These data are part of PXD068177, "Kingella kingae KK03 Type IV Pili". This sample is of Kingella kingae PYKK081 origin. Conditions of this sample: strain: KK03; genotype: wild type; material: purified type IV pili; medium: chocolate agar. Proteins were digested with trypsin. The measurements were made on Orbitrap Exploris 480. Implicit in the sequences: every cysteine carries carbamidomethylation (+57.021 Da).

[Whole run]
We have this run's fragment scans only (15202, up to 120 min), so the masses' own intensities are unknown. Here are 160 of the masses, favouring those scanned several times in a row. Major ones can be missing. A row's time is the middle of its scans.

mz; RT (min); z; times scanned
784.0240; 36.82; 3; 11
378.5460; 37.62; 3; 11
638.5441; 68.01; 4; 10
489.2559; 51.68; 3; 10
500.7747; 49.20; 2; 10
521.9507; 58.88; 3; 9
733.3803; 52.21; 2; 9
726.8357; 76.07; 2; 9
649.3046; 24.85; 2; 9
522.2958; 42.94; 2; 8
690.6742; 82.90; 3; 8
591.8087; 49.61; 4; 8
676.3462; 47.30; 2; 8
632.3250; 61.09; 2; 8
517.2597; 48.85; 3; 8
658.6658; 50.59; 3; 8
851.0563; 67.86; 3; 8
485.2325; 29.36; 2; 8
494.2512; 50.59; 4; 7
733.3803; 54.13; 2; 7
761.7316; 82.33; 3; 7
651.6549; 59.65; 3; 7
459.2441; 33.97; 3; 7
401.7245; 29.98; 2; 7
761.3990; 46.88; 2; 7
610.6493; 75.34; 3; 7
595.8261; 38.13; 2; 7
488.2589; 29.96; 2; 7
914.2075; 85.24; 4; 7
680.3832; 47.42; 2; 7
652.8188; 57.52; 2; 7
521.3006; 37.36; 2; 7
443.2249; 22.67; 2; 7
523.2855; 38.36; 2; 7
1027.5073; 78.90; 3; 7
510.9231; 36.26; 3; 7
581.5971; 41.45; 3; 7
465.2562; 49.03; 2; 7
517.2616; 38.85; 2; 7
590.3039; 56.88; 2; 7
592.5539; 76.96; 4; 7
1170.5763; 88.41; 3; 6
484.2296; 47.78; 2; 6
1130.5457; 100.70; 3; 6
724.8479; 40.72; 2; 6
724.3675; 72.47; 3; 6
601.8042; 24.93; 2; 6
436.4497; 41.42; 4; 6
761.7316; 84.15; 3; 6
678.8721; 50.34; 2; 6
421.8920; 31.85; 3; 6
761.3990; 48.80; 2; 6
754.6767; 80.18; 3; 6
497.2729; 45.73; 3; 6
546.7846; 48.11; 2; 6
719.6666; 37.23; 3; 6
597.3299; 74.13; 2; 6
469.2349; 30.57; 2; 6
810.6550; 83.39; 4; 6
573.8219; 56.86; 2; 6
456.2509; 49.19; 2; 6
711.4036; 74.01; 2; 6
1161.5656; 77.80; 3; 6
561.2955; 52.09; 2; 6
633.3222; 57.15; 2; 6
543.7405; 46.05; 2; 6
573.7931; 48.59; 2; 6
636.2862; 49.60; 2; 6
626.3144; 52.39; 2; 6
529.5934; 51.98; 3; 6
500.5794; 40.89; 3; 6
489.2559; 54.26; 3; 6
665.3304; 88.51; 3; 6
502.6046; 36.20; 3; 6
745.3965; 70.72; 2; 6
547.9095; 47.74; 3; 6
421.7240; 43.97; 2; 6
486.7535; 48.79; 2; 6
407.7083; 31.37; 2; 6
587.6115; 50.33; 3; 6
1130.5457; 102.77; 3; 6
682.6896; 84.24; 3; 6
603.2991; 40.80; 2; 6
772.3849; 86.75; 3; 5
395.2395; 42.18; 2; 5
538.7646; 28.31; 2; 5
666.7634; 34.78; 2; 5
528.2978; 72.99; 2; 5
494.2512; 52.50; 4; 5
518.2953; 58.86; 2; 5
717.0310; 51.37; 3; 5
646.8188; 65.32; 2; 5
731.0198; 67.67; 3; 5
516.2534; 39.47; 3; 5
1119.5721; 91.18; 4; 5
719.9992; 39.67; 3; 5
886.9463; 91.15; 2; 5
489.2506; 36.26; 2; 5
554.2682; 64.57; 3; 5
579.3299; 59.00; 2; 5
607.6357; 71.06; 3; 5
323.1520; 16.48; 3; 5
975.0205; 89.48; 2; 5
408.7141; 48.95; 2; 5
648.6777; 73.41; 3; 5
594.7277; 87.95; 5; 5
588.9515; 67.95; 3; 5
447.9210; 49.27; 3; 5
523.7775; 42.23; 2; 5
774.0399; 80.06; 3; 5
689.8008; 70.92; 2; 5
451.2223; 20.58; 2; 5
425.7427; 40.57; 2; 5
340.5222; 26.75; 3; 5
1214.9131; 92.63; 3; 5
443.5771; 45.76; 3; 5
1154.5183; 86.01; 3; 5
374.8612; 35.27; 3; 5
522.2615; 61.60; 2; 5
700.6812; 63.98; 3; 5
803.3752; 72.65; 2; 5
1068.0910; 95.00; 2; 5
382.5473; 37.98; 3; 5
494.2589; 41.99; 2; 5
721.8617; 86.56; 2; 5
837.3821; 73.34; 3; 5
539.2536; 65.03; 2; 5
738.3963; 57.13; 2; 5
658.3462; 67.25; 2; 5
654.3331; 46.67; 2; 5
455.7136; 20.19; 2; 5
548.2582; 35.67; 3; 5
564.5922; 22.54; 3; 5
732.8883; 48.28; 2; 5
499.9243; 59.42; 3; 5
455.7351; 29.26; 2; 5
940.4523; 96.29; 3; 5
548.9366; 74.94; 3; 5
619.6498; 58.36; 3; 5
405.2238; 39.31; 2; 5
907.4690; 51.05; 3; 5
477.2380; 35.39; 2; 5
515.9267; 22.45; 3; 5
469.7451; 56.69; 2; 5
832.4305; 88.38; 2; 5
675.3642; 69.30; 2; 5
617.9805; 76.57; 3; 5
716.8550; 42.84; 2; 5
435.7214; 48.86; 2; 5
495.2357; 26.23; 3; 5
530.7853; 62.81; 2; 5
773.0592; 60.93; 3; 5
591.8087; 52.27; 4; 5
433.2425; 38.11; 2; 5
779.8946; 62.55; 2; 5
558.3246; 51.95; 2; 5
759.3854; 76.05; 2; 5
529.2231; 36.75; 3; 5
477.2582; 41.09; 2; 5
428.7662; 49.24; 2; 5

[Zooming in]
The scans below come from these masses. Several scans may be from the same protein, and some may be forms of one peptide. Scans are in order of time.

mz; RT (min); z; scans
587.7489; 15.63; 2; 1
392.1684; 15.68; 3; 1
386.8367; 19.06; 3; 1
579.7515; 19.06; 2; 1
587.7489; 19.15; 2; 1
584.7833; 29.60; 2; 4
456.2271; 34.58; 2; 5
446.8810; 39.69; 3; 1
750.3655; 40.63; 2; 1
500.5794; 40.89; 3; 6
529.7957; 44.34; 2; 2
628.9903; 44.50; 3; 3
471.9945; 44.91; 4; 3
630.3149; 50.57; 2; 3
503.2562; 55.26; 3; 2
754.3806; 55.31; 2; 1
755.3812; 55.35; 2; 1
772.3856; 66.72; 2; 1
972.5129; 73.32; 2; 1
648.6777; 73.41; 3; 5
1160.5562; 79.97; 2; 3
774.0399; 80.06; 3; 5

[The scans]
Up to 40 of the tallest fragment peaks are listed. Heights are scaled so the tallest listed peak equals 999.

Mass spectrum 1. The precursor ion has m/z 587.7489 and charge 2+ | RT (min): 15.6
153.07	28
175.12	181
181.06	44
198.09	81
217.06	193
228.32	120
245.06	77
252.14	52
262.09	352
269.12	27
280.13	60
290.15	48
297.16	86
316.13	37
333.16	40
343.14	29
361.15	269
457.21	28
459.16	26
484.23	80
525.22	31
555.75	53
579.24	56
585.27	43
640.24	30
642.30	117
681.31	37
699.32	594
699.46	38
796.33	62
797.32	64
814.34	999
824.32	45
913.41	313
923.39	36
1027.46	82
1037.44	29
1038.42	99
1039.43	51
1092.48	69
Annotated peaks: 175.12 = y1; 198.09 = b2-CH4SO; 245.06 = b2-NH3; 262.09 = b2; 290.15 = y2; 297.16 = b3-CH4SO; 333.16 = a3; 343.14 = b3-H2O; 361.15 = b3; 457.21 = y9++; 459.16 = b4-NH3; 484.23 = y4; 555.75 = prec-CH4SO++; 579.24 = prec-NH3++; 585.27 = y5; 642.30 = y6; 681.31 = y7-H2O; 699.32 = y7; 796.33 = y8-H2O; 797.32 = y8-NH3; 814.34 = y8; 913.41 = y9; 1027.46 = y10
Proposed peptide: M[+15.9949]NVDGGTGHDR 0.85; alternatively M[+15.9949]NVDGSAGHDR 0.15
More than one sequence is compatible with the scan.
Protein: Cytolysin RtxA (rtxA, A1YKW7)

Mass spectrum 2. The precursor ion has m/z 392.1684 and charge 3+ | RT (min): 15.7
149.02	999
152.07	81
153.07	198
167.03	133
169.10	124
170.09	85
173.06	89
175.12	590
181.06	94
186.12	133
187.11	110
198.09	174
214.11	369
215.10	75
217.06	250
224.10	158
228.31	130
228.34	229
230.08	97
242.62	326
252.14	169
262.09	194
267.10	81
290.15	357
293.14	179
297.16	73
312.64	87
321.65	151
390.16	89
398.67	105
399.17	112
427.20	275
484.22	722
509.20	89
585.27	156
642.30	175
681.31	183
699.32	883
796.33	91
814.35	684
Same neutral mass as scan 1, in a different charge state and at about the same time. Shared peaks include scan 1's b2, y1, y2, y4, y5, y6, y7 and y8.
Annotated peaks: 173.06 = int DG; 175.12 = y1; 187.11 = int VD-CO; 198.09 = b2-CH4SO; 214.11 = y3++; 215.10 = int VD; 230.08 = int DGG; 242.62 = y4++; 262.09 = b2; 290.15 = y2; 293.14 = y5++; 312.64 = y6-H2O++; 321.65 = y6++; 398.67 = y8-H2O++; 427.20 = y3; 484.22 = y4; 585.27 = y5; 642.30 = y6; 681.31 = y7-H2O; 699.32 = y7; 796.33 = y8-H2O; 814.35 = y8
Proposed peptide: M[+15.9949]NVDGGTGHDR 0.98
Protein: Cytolysin RtxA (rtxA, A1YKW7)

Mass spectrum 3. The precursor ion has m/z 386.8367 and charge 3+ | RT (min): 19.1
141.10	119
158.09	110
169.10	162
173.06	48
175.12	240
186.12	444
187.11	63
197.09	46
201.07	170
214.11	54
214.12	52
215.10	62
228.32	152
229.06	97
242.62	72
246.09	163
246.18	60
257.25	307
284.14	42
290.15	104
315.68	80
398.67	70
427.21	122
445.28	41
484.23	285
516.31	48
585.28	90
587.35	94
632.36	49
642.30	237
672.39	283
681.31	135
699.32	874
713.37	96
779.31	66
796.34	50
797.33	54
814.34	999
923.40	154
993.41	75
Compared with scan 1, this peptide measures about 15.99 Da lighter. Recurring here: scan 1's y1, y2, y4, y5, y6, y7 and y8. Moved by the same mass: that scan's b2 to 246.09.
Annotated peaks: 158.09 = y1-NH3; 173.06 = int DG; 175.12 = y1; 186.12 = int NV-CO; 187.11 = int VD-CO; 214.11 = y3++; 214.12 = int NV; 215.10 = int VD; 229.06 = b2-NH3; 242.62 = y4++; 246.09 = b2; 284.14 = y5-H2O++; 290.15 = y2; 398.67 = y8-H2O++; 427.21 = y3; 484.23 = y4; 585.28 = y5; 642.30 = y6; 681.31 = y7-H2O; 699.32 = y7; 796.34 = y8-H2O; 797.33 = y8-NH3; 814.34 = y8
Proposed peptide: MNVDGGTGHDR 0.65; alternatively MNVDGSAGHDR 0.30
More than one sequence is compatible with the scan.
Protein: Cytolysin RtxA (rtxA, A1YKW7), if the peptide is right

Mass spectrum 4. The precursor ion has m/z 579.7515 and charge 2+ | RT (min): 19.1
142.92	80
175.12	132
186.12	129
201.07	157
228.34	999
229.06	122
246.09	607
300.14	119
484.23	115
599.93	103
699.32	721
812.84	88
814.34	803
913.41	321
Annotated peaks: 175.12 = y1; 229.06 = b2-NH3; 246.09 = b2; 484.23 = y4; 699.32 = y7; 814.34 = y8; 913.41 = y9
Proposed peptide: MNVDGSAGHDR 0.85; alternatively MNVDGGTGHDR 0.05
More than one sequence is compatible with the scan.

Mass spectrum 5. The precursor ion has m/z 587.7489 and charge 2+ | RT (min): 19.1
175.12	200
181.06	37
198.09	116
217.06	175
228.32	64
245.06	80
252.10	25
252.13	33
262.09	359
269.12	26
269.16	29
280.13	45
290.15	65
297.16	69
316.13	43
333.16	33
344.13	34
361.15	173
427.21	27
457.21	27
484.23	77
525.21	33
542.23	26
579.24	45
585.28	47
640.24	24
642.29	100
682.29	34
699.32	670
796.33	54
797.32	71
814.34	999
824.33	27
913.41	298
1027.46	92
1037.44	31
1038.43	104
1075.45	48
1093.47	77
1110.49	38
Same precursor as scan 1, but 4 min later. Recurring here: scan 1's y4, y5, y6, y7, y8, y9, y9++ and y10.
Annotated peaks: 175.12 = y1; 198.09 = b2-CH4SO; 245.06 = b2-NH3; 262.09 = b2; 290.15 = y2; 297.16 = b3-CH4SO; 333.16 = a3; 344.13 = b3-NH3; 361.15 = b3; 427.21 = y3; 457.21 = y9++; 484.23 = y4; 585.28 = y5; 642.29 = y6; 682.29 = y7-NH3; 699.32 = y7; 796.33 = y8-H2O; 797.32 = y8-NH3; 814.34 = y8; 913.41 = y9; 1027.46 = y10
Proposed peptide: M[+15.9949]NVDGGTGHDR 0.90; alternatively M[+15.9949]NVDGSAGHDR 0.10
More than one sequence is compatible with the scan.
Protein: Cytolysin RtxA (rtxA, A1YKW7)

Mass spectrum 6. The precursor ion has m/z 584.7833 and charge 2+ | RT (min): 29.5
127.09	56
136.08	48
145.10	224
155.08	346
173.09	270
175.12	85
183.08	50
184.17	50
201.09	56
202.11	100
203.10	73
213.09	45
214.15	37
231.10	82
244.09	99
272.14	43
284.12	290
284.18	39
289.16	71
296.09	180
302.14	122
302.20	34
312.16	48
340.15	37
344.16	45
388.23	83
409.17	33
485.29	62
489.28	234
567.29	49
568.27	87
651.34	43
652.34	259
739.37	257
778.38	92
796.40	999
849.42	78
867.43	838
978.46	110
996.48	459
Annotated peaks: 136.08 = immonium Y; 145.10 = a2; 155.08 = b2-H2O; 173.09 = b2; 175.12 = y1; 183.08 = int EA-H2O; 201.09 = int EA; 203.10 = int TE-CO; 213.09 = int TE-H2O; 231.10 = int TE; 272.14 = y2-NH3; 284.12 = b3-H2O; 289.16 = y2; 302.14 = b3; 388.23 = y3; 409.17 = int GSYT; 489.28 = y4; 652.34 = y5; 739.37 = y6; 778.38 = y7-H2O; 796.40 = y7; 849.42 = y8-H2O; 867.43 = y8; 978.46 = y9-H2O; 996.48 = y9
Proposed peptide: ATEAGSYTVNR 0.99
Protein: Cytolysin RtxA (rtxA, A1YKW7)

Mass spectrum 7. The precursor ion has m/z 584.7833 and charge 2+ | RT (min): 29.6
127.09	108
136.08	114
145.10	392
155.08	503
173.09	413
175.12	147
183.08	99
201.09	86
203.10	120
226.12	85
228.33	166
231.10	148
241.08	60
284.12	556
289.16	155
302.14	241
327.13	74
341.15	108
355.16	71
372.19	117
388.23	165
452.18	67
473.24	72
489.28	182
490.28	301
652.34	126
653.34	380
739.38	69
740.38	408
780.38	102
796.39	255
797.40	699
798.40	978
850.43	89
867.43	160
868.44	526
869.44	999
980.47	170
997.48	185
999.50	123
Same precursor as scan 6 and at about the same time. The peaks in common include that scan's y1, y2, y3, y4, y5, y6, y7 and y8.
Annotated peaks: 136.08 = immonium Y; 145.10 = a2; 155.08 = b2-H2O; 173.09 = b2; 175.12 = y1; 284.12 = b3-H2O; 289.16 = y2; 302.14 = b3; 355.16 = b4-H2O; 388.23 = y3; 489.28 = y4; 652.34 = y5; 739.38 = y6; 796.39 = y7; 867.43 = y8
Proposed peptide: ATEAGSYTVNR 0.99
Protein: Cytolysin RtxA (rtxA, A1YKW7)

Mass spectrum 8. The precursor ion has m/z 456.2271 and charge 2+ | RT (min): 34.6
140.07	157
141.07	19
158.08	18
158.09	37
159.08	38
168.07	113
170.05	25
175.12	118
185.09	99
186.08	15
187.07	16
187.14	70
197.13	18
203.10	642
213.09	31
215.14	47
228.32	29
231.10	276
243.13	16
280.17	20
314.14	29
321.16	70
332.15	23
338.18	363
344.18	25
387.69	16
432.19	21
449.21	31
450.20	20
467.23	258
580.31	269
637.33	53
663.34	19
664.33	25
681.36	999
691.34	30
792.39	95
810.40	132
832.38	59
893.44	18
Annotated peaks: 158.09 = y1-NH3; 175.12 = y1; 187.14 = int TL-CO; 197.13 = int TL-H2O; 203.10 = a2; 213.09 = b2-H2O; 215.14 = int TL; 231.10 = b2; 243.13 = int LE; 314.14 = b3-H2O; 321.16 = y2-NH3; 332.15 = b3; 338.18 = y2; 344.18 = int ETL; 449.21 = y3-H2O; 450.20 = y3-NH3; 467.23 = y3; 580.31 = y4; 663.34 = y5-H2O; 664.33 = y5-NH3; 681.36 = y5; 792.39 = y6-H2O; 810.40 = y6
Proposed peptide: TETLEYR 0.99
Protein: Cytolysin RtxA (rtxA, A1YKW7)

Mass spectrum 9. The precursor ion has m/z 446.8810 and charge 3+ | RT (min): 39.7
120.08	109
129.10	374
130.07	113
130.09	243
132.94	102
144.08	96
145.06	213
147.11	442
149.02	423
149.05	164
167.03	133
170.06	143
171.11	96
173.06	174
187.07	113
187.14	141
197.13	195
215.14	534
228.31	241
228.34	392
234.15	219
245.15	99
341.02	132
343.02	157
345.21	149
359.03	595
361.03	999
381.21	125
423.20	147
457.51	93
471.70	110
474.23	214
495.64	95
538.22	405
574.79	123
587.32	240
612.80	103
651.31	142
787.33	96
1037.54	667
Annotated peaks: 120.08 = immonium F; 129.10 = y1-H2O; 130.09 = y1-NH3; 145.06 = a2; 147.11 = y1; 173.06 = b2; 234.15 = y2; 381.21 = y3; 574.79 = y10-H2O++; 1037.54 = y9
Proposed peptide: DGEANSRLDFSK 0.90
Protein: Cytolysin RtxA (rtxA, A1YKW7)

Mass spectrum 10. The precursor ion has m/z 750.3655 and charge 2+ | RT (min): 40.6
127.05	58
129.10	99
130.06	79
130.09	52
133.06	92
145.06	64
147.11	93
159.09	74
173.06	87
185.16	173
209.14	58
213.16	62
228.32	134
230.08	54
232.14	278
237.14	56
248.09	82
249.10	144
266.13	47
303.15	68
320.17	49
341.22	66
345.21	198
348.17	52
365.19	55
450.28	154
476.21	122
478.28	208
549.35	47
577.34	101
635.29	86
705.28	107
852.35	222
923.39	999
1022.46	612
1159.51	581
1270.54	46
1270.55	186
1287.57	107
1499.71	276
Annotated peaks: 145.06 = int DG-CO; 173.06 = int DG; 185.16 = a2; 209.14 = int HV-CO; 213.16 = b2; 230.08 = int ND; 232.14 = y2; 237.14 = int HV; 266.13 = int QH; 341.22 = b3; 365.19 = int QHV; 450.28 = a4; 476.21 = y4; 478.28 = b4; 549.35 = a5; 577.34 = b5; 635.29 = y11-H2O++; 705.28 = y6; 852.35 = y7; 923.39 = y8; 1022.46 = y9; 1159.51 = y10; 1270.54 = y11-NH3; 1287.57 = y11
Proposed peptide: VIQHVAFNDEDGR 0.99
Protein: Cytolysin RtxA (rtxA, A1YKW7)

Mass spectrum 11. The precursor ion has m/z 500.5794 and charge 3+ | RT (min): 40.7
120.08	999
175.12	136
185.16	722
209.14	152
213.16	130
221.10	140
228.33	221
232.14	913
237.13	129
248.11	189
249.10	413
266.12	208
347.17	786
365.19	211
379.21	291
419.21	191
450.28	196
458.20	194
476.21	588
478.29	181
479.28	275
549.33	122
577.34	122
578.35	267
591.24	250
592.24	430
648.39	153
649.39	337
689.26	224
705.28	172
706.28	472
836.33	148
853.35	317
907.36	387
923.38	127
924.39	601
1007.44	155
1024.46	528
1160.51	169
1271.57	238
Same neutral mass as scan 10, in a different charge state and at about the same time. Shared peaks include scan 10's b2, b4, b5, y2, y4, y6 and y8.
Annotated peaks: 120.08 = immonium F; 175.12 = y1; 185.16 = a2; 209.14 = int HV-CO; 213.16 = b2; 232.14 = y2; 237.13 = int HV; 266.12 = int QH; 347.17 = y3; 365.19 = int QHV; 379.21 = int IQH; 450.28 = a4; 458.20 = y4-H2O; 476.21 = y4; 478.29 = b4; 577.34 = b5; 591.24 = y5; 648.39 = b6; 705.28 = y6; 923.38 = y8
Proposed peptide: VIQHVAFNDEDGR 0.99
Protein: Cytolysin RtxA (rtxA, A1YKW7)

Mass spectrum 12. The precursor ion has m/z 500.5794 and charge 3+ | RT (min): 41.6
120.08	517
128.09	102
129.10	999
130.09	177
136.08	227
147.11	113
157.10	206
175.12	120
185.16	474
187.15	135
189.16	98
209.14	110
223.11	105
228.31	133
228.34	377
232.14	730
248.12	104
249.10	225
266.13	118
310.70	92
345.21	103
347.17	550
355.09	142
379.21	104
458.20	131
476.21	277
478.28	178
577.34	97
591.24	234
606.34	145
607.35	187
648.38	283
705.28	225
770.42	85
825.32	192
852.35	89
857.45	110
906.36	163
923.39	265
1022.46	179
Same precursor as scan 11. The peaks in common include that scan's b6, y1, y2, y3, y4, y5, y6 and y8.
Annotated peaks: 120.08 = immonium F; 175.12 = y1; 185.16 = a2; 232.14 = y2; 266.13 = int QH; 347.17 = y3; 379.21 = int IQH; 458.20 = y4-H2O; 476.21 = y4; 478.28 = b4; 577.34 = b5; 591.24 = y5; 648.38 = b6; 705.28 = y6; 852.35 = y7; 906.36 = y8-NH3; 923.39 = y8; 1022.46 = y9
Proposed peptide: VIQHVAFNDEDGR 0.99
Protein: Cytolysin RtxA (rtxA, A1YKW7)

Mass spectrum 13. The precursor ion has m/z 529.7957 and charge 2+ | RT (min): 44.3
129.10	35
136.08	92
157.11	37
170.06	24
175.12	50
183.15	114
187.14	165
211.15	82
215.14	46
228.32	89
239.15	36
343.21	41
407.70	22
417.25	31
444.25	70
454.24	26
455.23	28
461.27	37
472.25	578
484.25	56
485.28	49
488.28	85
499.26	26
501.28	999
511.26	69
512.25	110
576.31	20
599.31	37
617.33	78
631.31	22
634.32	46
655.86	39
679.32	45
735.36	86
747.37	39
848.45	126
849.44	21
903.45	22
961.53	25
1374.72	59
Annotated peaks: 157.11 = y1-H2O; 175.12 = y1; 183.15 = a2; 211.15 = b2; 634.32 = y6; 735.36 = y7; 848.45 = y8; 961.53 = y9
Proposed peptide: PLLTAGTETR 0.90
Protein: Cytolysin RtxA (rtxA, A1YKW7)

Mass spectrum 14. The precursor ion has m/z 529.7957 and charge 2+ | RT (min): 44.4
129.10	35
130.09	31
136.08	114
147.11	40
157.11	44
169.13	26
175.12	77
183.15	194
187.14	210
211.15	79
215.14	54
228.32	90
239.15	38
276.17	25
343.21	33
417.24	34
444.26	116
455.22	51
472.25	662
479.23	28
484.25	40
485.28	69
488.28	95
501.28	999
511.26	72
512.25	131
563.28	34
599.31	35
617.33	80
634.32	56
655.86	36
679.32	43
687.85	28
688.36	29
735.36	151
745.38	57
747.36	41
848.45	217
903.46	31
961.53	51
The same precursor as scan 13 and at about the same time. Recurring here: scan 13's b2, y1, y6, y7, y8 and y9.
Annotated peaks: 157.11 = y1-H2O; 175.12 = y1; 183.15 = a2; 211.15 = b2; 276.17 = y2; 563.28 = y5; 634.32 = y6; 735.36 = y7; 848.45 = y8; 961.53 = y9
Proposed peptide: PLLTAGTETR 0.99
Protein: Cytolysin RtxA (rtxA, A1YKW7)

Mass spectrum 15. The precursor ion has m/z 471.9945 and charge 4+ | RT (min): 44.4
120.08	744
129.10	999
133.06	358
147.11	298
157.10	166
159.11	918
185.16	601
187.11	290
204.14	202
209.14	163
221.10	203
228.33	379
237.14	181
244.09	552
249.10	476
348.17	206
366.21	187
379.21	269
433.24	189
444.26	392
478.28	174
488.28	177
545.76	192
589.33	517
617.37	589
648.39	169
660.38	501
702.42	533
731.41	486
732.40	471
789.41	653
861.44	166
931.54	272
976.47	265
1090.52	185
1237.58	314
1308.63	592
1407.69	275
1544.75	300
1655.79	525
Relative to scan 10, this peptide measures about 385.23 Da heavier. Recurring here: that scan's b4. Shifted by that mass: that scan's y2 to 617.37 (y6 here), y4 to 861.44 (y8 here), y6 to 1090.52 (y10 here), y7 to 1237.58 (y11 here), y8 to 1308.63 (y12 here).
Annotated peaks: 120.08 = immonium F; 129.10 = y1-H2O; 147.11 = y1; 185.16 = a2; 187.11 = y2-NH3; 204.14 = y2; 209.14 = int HV-CO; 237.14 = int HV; 379.21 = int IQH; 478.28 = b4; 545.76 = y10++; 617.37 = y6; 648.39 = b6; 732.40 = y7; 861.44 = y8; 976.47 = y9; 1090.52 = y10; 1237.58 = y11; 1308.63 = y12; 1407.69 = y13; 1544.75 = y14; 1655.79 = y15-NH3
Proposed peptide: VIQHVAFNDEDGRLSGK 0.99
Protein: Cytolysin RtxA (rtxA, A1YKW7)

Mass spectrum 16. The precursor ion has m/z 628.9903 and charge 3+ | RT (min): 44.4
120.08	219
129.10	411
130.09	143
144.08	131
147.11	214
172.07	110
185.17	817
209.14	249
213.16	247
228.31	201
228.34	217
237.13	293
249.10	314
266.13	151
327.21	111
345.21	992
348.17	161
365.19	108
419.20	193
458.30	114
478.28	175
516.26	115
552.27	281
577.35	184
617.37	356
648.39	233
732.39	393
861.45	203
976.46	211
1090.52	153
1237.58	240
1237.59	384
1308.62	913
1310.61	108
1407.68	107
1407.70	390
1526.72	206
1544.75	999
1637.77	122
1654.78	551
Same neutral mass as scan 15, at another charge and at about the same time. Shared peaks include that scan's y7, y8, y9, y10, y11, y12, y13 and y14.
Annotated peaks: 120.08 = immonium F; 129.10 = y1-H2O; 130.09 = y1-NH3; 147.11 = y1; 185.17 = a2; 209.14 = int HV-CO; 213.16 = b2; 237.13 = int HV; 266.13 = int QH; 365.19 = int QHV; 478.28 = b4; 577.35 = b5; 617.37 = y6; 648.39 = b6; 732.39 = y7; 861.45 = y8; 976.46 = y9; 1090.52 = y10; 1237.59 = y11; 1308.62 = y12; 1407.68 = y13; 1544.75 = y14; 1654.78 = y15-H2O
Proposed peptide: VIQHVAFNDEDGRLSGK 0.99
Protein: Cytolysin RtxA (rtxA, A1YKW7)

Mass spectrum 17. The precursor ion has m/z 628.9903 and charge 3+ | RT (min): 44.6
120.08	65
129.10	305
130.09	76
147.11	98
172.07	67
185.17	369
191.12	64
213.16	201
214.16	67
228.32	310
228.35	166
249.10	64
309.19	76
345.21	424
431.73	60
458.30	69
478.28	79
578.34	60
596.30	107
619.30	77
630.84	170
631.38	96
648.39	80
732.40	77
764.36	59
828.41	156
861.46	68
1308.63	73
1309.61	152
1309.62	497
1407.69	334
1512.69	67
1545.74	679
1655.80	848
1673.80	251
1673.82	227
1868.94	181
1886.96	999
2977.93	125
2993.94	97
Same precursor as scan 16 and at about the same time. Shared peaks include scan 16's b2, b4, b6, y1, y7, y8, y12 and y13.
Annotated peaks: 120.08 = immonium F; 129.10 = y1-H2O; 130.09 = y1-NH3; 147.11 = y1; 185.17 = a2; 213.16 = b2; 214.16 = b2 iso1; 309.19 = y6++; 478.28 = b4; 619.30 = y11++; 648.39 = b6; 732.40 = y7; 764.36 = y14-NH3++; 861.46 = y8; 1308.63 = y12; 1407.69 = y13; 1655.80 = y15-NH3
Proposed peptide: VIQHVAFNDEDGRLSGK 0.99
Protein: Cytolysin RtxA (rtxA, A1YKW7)

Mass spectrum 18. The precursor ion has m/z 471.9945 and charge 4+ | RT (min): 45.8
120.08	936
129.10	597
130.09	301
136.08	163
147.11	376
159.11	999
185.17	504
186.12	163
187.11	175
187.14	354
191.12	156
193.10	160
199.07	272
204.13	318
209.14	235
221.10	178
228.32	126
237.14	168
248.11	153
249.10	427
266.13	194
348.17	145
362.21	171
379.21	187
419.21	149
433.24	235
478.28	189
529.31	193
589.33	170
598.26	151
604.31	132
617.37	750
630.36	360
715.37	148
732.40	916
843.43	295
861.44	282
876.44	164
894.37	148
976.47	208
The same precursor as scan 15. Recurring here: that scan's b4, y1, y2, y6, y7, y8 and y9.
Annotated peaks: 120.08 = immonium F; 129.10 = y1-H2O; 130.09 = y1-NH3; 147.11 = y1; 185.17 = a2; 186.12 = y2-H2O; 187.11 = y2-NH3; 204.13 = y2; 209.14 = int HV-CO; 237.14 = int HV; 266.13 = int QH; 379.21 = int IQH; 478.28 = b4; 617.37 = y6; 715.37 = y7-NH3; 732.40 = y7; 843.43 = y8-H2O; 861.44 = y8; 976.47 = y9
Proposed peptide: VIQHVAFNDEDGRLSGK 0.90
Protein: Cytolysin RtxA (rtxA, A1YKW7)

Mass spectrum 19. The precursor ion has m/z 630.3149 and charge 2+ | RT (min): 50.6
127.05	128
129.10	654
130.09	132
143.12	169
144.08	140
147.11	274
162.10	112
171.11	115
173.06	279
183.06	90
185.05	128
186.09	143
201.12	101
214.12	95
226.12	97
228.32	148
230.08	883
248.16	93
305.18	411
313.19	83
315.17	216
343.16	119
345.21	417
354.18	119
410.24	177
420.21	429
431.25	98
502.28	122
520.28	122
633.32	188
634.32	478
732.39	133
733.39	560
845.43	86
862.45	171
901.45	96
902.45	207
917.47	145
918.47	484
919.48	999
Annotated peaks: 129.10 = y1-H2O; 130.09 = y1-NH3; 147.11 = y1; 173.06 = b2; 230.08 = b3; 248.16 = y2; 305.18 = y3; 313.19 = int VNV; 315.17 = a4; 343.16 = b4; 420.21 = y4; 633.32 = y6; 732.39 = y7; 917.47 = y9
Proposed peptide: DGGLGQVNVDGTK 0.99
Protein: Cytolysin RtxA (rtxA, A1YKW7)

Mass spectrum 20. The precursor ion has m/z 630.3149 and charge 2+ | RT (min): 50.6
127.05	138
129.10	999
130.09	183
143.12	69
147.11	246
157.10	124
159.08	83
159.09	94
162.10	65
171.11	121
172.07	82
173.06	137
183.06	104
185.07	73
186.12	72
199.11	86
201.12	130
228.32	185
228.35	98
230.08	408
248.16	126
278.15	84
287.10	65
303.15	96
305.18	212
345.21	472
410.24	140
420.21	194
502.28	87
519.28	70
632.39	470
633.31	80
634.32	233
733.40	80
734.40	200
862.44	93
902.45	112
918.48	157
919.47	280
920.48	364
Same precursor as scan 19 and at about the same time. The peaks in common include scan 19's b2, b3, y1, y2, y3 and y4.
Annotated peaks: 129.10 = y1-H2O; 130.09 = y1-NH3; 147.11 = y1; 173.06 = b2; 230.08 = b3; 248.16 = y2; 305.18 = y3; 420.21 = y4; 519.28 = y5
Proposed peptide: DGGLGQVNVDGTK 0.99
Protein: Cytolysin RtxA (rtxA, A1YKW7)

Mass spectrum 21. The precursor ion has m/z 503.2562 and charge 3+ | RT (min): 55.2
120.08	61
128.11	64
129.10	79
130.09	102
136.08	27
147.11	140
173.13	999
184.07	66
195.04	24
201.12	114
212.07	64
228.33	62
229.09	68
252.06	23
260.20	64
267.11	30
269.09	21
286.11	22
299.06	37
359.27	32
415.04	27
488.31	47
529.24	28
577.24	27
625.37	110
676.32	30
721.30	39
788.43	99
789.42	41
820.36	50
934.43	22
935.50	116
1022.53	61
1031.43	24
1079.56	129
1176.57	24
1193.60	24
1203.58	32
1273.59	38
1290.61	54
Annotated peaks: 120.08 = immonium F; 129.10 = y1-H2O; 130.09 = y1-NH3; 136.08 = immonium Y; 147.11 = y1; 173.13 = a2; 201.12 = b2; 229.09 = int NN; 260.20 = y2; 267.11 = int HE; 286.11 = int NNG; 359.27 = y3; 488.31 = y4; 529.24 = int YHEV; 577.24 = int FYHE; 625.37 = y5; 788.43 = y6; 935.50 = y7; 1022.53 = y8; 1079.56 = y9; 1176.57 = y10-NH3; 1193.60 = y10; 1290.61 = y11-NH3
Proposed peptide: SINNGSFYHEVIK 0.99
Protein: Cytolysin RtxA (rtxA, A1YKW7)

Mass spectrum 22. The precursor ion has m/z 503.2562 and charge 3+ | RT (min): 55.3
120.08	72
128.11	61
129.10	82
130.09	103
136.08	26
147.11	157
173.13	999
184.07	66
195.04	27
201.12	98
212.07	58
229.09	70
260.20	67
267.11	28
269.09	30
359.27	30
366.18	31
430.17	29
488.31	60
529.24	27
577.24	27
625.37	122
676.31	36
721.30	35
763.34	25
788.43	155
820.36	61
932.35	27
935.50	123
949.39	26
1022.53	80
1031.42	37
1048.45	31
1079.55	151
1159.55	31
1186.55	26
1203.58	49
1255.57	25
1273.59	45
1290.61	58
The same precursor as scan 21 and at about the same time. Shared peaks include that scan's y2, y3, y4, y5, y6, y7, y8 and y9.
Annotated peaks: 120.08 = immonium F; 129.10 = y1-H2O; 130.09 = y1-NH3; 136.08 = immonium Y; 147.11 = y1; 173.13 = a2; 201.12 = b2; 229.09 = int NN; 260.20 = y2; 267.11 = int HE; 359.27 = y3; 366.18 = int HEV; 430.17 = int YHE; 488.31 = y4; 529.24 = int YHEV; 577.24 = int FYHE; 625.37 = y5; 788.43 = y6; 935.50 = y7; 1022.53 = y8; 1079.55 = y9; 1290.61 = y11-NH3
Proposed peptide: SINNGSFYHEVIK 0.99
Protein: Cytolysin RtxA (rtxA, A1YKW7)

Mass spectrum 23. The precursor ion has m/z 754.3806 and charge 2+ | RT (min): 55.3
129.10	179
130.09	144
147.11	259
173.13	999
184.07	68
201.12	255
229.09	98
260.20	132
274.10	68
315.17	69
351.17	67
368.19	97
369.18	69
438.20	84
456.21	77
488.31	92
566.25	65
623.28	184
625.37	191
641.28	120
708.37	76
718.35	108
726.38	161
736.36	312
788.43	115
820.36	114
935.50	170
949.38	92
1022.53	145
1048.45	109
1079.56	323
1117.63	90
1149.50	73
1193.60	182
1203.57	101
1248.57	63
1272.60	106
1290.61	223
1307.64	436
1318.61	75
Same neutral mass as scan 21, in a different charge state and at about the same time. Shared peaks include that scan's y2, y4, y5, y6, y7, y8, y9 and y10.
Annotated peaks: 129.10 = y1-H2O; 130.09 = y1-NH3; 147.11 = y1; 173.13 = a2; 201.12 = b2; 229.09 = int NN; 260.20 = y2; 315.17 = b3; 488.31 = y4; 566.25 = b10-H2O++; 625.37 = y5; 788.43 = y6; 935.50 = y7; 1022.53 = y8; 1079.56 = y9; 1149.50 = b10; 1193.60 = y10; 1248.57 = b11; 1290.61 = y11-NH3; 1307.64 = y11
Proposed peptide: SINNGSFYHEVIK 0.99
Protein: Cytolysin RtxA (rtxA, A1YKW7)

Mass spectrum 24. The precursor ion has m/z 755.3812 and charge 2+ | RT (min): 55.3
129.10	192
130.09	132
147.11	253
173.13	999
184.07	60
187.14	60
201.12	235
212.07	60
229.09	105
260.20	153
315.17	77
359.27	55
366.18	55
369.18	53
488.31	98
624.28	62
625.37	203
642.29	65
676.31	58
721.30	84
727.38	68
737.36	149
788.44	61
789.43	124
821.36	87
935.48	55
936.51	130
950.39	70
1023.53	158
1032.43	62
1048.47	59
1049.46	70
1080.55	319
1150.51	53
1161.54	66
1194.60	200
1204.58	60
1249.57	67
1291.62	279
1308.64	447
Annotated peaks: 129.10 = y1-H2O; 130.09 = y1-NH3; 147.11 = y1; 173.13 = a2; 201.12 = b2; 260.20 = y2; 315.17 = b3; 359.27 = y3; 366.18 = int HEV; 488.31 = y4; 625.37 = y5; 788.44 = y6; 935.48 = y7; 1194.60 = y10; 1249.57 = b11; 1291.62 = y11-NH3; 1308.64 = y11
Proposed peptide: SINN[+0.9840]GSFYHEVIK at M+1 0.80; alternatively SINNGSFYHEVIK at M+2 0.05
The extra dalton could be deamidation or an isotope peak.
Protein: Cytolysin RtxA (rtxA, A1YKW7)

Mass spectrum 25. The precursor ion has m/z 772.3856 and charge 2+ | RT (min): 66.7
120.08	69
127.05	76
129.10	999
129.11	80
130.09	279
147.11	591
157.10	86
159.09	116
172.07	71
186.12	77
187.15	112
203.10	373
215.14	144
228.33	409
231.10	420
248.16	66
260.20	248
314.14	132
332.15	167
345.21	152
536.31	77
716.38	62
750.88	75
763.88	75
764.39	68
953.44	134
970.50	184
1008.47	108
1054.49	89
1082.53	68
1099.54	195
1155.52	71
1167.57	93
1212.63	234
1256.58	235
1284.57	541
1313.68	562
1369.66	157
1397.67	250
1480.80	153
Compared with scan 8, this peptide measures about 632.32 Da heavier. Recurring here: scan 8's b2 and b3. Shifted by that mass: that scan's y2 to 970.50 (y7 here), y3 to 1099.54 (y8 here), y4 to 1212.63 (y9 here), y5 to 1313.68 (y10 here).
Annotated peaks: 120.08 = immonium F; 129.10 = y1-H2O; 129.11 = immonium R; 130.09 = y1-NH3; 147.11 = y1; 187.15 = int TL-CO; 203.10 = a2; 215.14 = int TL; 231.10 = b2; 260.20 = y2; 314.14 = b3-H2O; 332.15 = b3; 536.31 = y4; 970.50 = y7; 1008.47 = b8; 1099.54 = y8; 1212.63 = y9; 1256.58 = a10; 1284.57 = b10; 1313.68 = y10; 1369.66 = a11; 1397.67 = b11
Proposed peptide: TETLEYRDFELK 0.99
Protein: Cytolysin RtxA (rtxA, A1YKW7)

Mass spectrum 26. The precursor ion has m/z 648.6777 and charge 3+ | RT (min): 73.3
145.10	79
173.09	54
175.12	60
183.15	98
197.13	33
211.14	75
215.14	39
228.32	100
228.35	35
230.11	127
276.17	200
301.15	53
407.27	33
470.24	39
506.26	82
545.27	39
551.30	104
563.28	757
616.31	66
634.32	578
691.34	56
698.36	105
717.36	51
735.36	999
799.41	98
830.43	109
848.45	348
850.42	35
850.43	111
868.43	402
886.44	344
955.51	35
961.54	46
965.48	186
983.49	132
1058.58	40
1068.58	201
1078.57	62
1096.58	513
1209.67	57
Against scan 13, the neutral mass is about 885.43 Da heavier. Shared peaks include scan 13's y1, y6, y7, y8 and y9. Moved by the same mass: that scan's b2 to 1096.58 (b10 here).
Annotated peaks: 145.10 = int TA-CO; 173.09 = int TA; 175.12 = y1; 183.15 = int PL-CO; 197.13 = int LT-H2O; 211.14 = int PL; 215.14 = int LT; 230.11 = b2; 276.17 = y2; 301.15 = b3; 506.26 = y4; 545.27 = y5-H2O; 551.30 = b5; 563.28 = y5; 616.31 = y6-H2O; 634.32 = y6; 698.36 = b6; 717.36 = y7-H2O; 735.36 = y7; 799.41 = b7; 830.43 = y8-H2O; 848.45 = y8; 868.43 = b8-H2O; 886.44 = b8; 955.51 = a9; 961.54 = y9; 965.48 = b9-H2O; 983.49 = b9; 1058.58 = y10; 1068.58 = a10; 1078.57 = b10-H2O; 1096.58 = b10; 1209.67 = b11
Proposed peptide: TQALHFTSPLLTAGTETR 0.99
Protein: Cytolysin RtxA (rtxA, A1YKW7)

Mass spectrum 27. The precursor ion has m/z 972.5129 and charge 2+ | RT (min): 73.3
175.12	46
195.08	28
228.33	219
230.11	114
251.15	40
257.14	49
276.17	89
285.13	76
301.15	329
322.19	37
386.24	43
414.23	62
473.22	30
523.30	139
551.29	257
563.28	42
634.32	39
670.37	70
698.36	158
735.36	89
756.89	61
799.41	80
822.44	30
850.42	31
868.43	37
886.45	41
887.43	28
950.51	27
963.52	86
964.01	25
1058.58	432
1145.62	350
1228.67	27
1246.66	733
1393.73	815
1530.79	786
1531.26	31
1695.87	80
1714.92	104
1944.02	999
Same neutral mass as scan 26, in a different charge state and at about the same time. Shared peaks include that scan's b7, b8, y1, y2, y5, y6, y7 and y10.
Annotated peaks: 175.12 = y1; 230.11 = b2; 251.15 = int LH; 257.14 = int HF-CO; 276.17 = y2; 285.13 = int HF; 301.15 = b3; 322.19 = int ALH; 386.24 = a4; 414.23 = b4; 523.30 = a5; 551.29 = b5; 563.28 = y5; 634.32 = y6; 670.37 = a6; 698.36 = b6; 735.36 = y7; 756.89 = y14-H2O++; 799.41 = b7; 822.44 = y15++; 868.43 = b8-H2O; 886.45 = b8; 963.52 = prec-H2O++; 964.01 = prec-NH3++; 1058.58 = y10; 1145.62 = y11; 1246.66 = y12; 1393.73 = y13; 1530.79 = y14; 1714.92 = y16; 1944.02 = prec
Proposed peptide: TQALHFTSPLLTAGTETR 0.99
Protein: Cytolysin RtxA (rtxA, A1YKW7)

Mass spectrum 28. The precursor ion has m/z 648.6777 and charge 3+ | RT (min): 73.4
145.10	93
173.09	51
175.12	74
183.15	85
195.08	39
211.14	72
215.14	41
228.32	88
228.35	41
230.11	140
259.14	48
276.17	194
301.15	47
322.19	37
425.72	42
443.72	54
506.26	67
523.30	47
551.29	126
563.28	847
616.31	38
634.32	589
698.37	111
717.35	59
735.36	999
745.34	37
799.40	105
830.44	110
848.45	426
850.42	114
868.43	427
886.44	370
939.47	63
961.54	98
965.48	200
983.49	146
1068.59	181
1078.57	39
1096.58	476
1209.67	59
The same precursor as scan 26 and at about the same time. Recurring here: scan 26's y1, y2, y4, y5, y6, y7, y8 and y9.
Annotated peaks: 145.10 = int TA-CO; 173.09 = int TA; 175.12 = y1; 183.15 = int PL-CO; 211.14 = int PL; 215.14 = int LT; 230.11 = b2; 259.14 = y2-NH3; 276.17 = y2; 301.15 = b3; 322.19 = int ALH; 443.72 = b8++; 506.26 = y4; 523.30 = a5; 551.29 = b5; 563.28 = y5; 616.31 = y6-H2O; 634.32 = y6; 698.37 = b6; 717.35 = y7-H2O; 735.36 = y7; 830.44 = y8-H2O; 848.45 = y8; 868.43 = b8-H2O; 886.44 = b8; 961.54 = y9; 965.48 = b9-H2O; 983.49 = b9; 1068.59 = a10; 1078.57 = b10-H2O; 1096.58 = b10; 1209.67 = b11
Proposed peptide: TQALHFTSPLLTAGTETR 0.99
Protein: Cytolysin RtxA (rtxA, A1YKW7)

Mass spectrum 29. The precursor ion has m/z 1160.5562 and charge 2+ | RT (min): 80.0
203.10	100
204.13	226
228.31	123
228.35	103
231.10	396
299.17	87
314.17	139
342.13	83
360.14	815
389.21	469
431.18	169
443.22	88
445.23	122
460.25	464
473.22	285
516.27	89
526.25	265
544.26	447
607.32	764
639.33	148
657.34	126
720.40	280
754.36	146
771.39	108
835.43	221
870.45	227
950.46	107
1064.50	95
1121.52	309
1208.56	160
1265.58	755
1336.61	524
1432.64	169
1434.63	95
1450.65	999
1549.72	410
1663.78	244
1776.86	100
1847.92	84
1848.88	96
Annotated peaks: 203.10 = a2; 204.13 = y2; 231.10 = b2; 299.17 = int ALN; 314.17 = int EIA; 342.13 = b3-H2O; 360.14 = b3; 389.21 = y4; 443.22 = int EEIA; 445.23 = a4; 460.25 = y5; 473.22 = b4; 516.27 = a5; 526.25 = b5-H2O; 544.26 = b5; 607.32 = y6; 639.33 = b6-H2O; 657.34 = b6; 720.40 = y7; 754.36 = b7-NH3; 771.39 = b7; 835.43 = y8; 870.45 = b8; 950.46 = y9; 1064.50 = y10; 1121.52 = y11; 1208.56 = y12; 1265.58 = y13; 1336.61 = y14; 1432.64 = y15-H2O; 1450.65 = y15; 1549.72 = y16; 1663.78 = y17; 1776.86 = y18
Proposed peptide: TEEIALNVNAGSGNDDIFAGQGK 0.99
Protein: Cytolysin RtxA (rtxA, A1YKW7)

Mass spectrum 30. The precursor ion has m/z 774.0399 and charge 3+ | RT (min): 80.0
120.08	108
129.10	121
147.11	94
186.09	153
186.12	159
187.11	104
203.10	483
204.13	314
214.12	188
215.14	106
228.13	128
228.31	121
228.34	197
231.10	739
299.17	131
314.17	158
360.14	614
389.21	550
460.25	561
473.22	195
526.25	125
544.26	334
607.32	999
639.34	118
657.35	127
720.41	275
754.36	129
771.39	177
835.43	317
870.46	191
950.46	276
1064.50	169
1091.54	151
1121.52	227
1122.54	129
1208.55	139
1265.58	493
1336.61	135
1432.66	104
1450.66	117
The same neutral mass as scan 29, in a different charge state and at about the same time. The peaks in common include that scan's y8, y9, y10, y11, y12, y13, y14 and y15.
Annotated peaks: 120.08 = immonium F; 129.10 = y1-H2O; 147.11 = y1; 186.09 = int NA; 186.12 = y2-H2O; 187.11 = y2-NH3; 203.10 = a2; 204.13 = y2; 214.12 = int NV; 228.13 = int LN; 231.10 = b2; 299.17 = int ALN; 314.17 = int EIA; 360.14 = b3; 389.21 = y4; 460.25 = y5; 473.22 = b4; 526.25 = b5-H2O; 544.26 = b5; 607.32 = y6; 639.34 = b6-H2O; 657.35 = b6; 720.41 = y7; 754.36 = b7-NH3; 771.39 = b7; 835.43 = y8; 870.46 = b8; 950.46 = y9; 1064.50 = y10; 1121.52 = y11; 1208.55 = y12; 1265.58 = y13; 1336.61 = y14; 1432.66 = y15-H2O; 1450.66 = y15
Proposed peptide: TEEIALNVNAGSGNDDIFAGQGK 0.99
Protein: Cytolysin RtxA (rtxA, A1YKW7)

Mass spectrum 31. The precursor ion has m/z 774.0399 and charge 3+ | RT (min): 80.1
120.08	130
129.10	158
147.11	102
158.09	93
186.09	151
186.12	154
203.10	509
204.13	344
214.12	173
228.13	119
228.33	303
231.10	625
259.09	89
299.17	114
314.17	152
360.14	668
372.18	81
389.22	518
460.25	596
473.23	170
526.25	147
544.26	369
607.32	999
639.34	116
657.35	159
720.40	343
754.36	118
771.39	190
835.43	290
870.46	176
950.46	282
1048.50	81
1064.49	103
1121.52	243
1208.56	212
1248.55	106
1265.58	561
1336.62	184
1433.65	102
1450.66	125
Same precursor as scan 30 and at about the same time. Recurring here: scan 30's y8, y9, y10, y11, y12, y13, y14 and y15.
Annotated peaks: 120.08 = immonium F; 129.10 = y1-H2O; 147.11 = y1; 158.09 = int NA-CO; 186.09 = int NA; 186.12 = y2-H2O; 203.10 = a2; 204.13 = y2; 214.12 = int NV; 228.13 = int LN; 231.10 = b2; 259.09 = int EE; 299.17 = int ALN; 314.17 = int EIA; 360.14 = b3; 389.22 = y4; 460.25 = y5; 473.23 = b4; 526.25 = b5-H2O; 544.26 = b5; 607.32 = y6; 639.34 = b6-H2O; 657.35 = b6; 720.40 = y7; 754.36 = b7-NH3; 771.39 = b7; 835.43 = y8; 870.46 = b8; 950.46 = y9; 1064.49 = y10; 1121.52 = y11; 1208.56 = y12; 1248.55 = y13-NH3; 1265.58 = y13; 1336.62 = y14; 1450.66 = y15
Proposed peptide: TEEIALNVNAGSGNDDIFAGQGK 0.99
Protein: Cytolysin RtxA (rtxA, A1YKW7)

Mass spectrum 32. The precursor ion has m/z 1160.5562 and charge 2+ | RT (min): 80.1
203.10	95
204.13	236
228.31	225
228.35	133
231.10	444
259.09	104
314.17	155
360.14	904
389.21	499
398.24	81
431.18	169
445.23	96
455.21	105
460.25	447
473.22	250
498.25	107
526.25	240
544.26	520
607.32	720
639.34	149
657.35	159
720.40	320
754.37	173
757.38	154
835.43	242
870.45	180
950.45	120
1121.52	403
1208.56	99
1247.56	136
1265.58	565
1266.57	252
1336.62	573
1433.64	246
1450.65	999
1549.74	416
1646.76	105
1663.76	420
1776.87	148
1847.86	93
The same precursor as scan 29 and at about the same time. Recurring here: that scan's y11, y12, y13, y14, y15, y16, y17 and y18.
Annotated peaks: 203.10 = a2; 204.13 = y2; 231.10 = b2; 259.09 = int EE; 314.17 = int EIA; 360.14 = b3; 389.21 = y4; 398.24 = int ALNV; 445.23 = a4; 455.21 = b4-H2O; 460.25 = y5; 473.22 = b4; 526.25 = b5-H2O; 544.26 = b5; 607.32 = y6; 639.34 = b6-H2O; 657.35 = b6; 720.40 = y7; 754.37 = b7-NH3; 835.43 = y8; 870.45 = b8; 950.45 = y9; 1121.52 = y11; 1208.56 = y12; 1247.56 = y13-H2O; 1265.58 = y13; 1336.62 = y14; 1433.64 = y15-NH3; 1450.65 = y15; 1549.74 = y16; 1646.76 = y17-NH3; 1663.76 = y17; 1776.87 = y18; 1847.86 = y19
Proposed peptide: TEEIALNVNAGSGNDDIFAGQGK 0.99
Protein: Cytolysin RtxA (rtxA, A1YKW7)

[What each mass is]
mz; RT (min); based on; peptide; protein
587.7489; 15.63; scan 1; M[+15.9949]NVDGGTGHDR; rtxA
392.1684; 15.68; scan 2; M[+15.9949]NVDGGTGHDR; rtxA
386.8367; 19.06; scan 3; MNVDGGTGHDR (uncertain); rtxA, if the peptide is right
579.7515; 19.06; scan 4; MNVDGSAGHDR; -
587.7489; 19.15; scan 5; M[+15.9949]NVDGGTGHDR; rtxA
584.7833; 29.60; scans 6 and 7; ATEAGSYTVNR; rtxA
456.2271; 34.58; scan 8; TETLEYR; rtxA
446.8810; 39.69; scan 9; DGEANSRLDFSK; rtxA
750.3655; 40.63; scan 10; VIQHVAFNDEDGR; rtxA
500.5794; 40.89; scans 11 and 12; VIQHVAFNDEDGR; rtxA
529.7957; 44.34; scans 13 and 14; PLLTAGTETR; rtxA
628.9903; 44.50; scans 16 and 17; VIQHVAFNDEDGRLSGK; rtxA
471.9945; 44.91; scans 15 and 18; VIQHVAFNDEDGRLSGK; rtxA
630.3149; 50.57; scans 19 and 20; DGGLGQVNVDGTK; rtxA
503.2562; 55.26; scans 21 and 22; SINNGSFYHEVIK; rtxA
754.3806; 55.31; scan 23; SINNGSFYHEVIK; rtxA
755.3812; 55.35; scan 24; SINN[+0.9840]GSFYHEVIK at M+1 (uncertain); rtxA
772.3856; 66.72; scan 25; TETLEYRDFELK; rtxA
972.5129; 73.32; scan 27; TQALHFTSPLLTAGTETR; rtxA
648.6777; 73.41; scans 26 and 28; TQALHFTSPLLTAGTETR; rtxA
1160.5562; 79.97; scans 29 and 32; TEEIALNVNAGSGNDDIFAGQGK; rtxA
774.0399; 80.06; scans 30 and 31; TEEIALNVNAGSGNDDIFAGQGK; rtxA

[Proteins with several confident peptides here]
- Scans 1, 2, 5, 6, 7, 8, 9, 10, 11, 12, 13, 14, 15, 16, 17, 18, 19, 20, 21, 22, 23, 24, 25, 26, 27, 28, 29, 30, 31 and 32: 12 peptides of Cytolysin RtxA (rtxA, A1YKW7). These scans cover residues 534-551, 577-639, 645-681 and 691-702 of its 956 residues. Scan 3 may belong here too.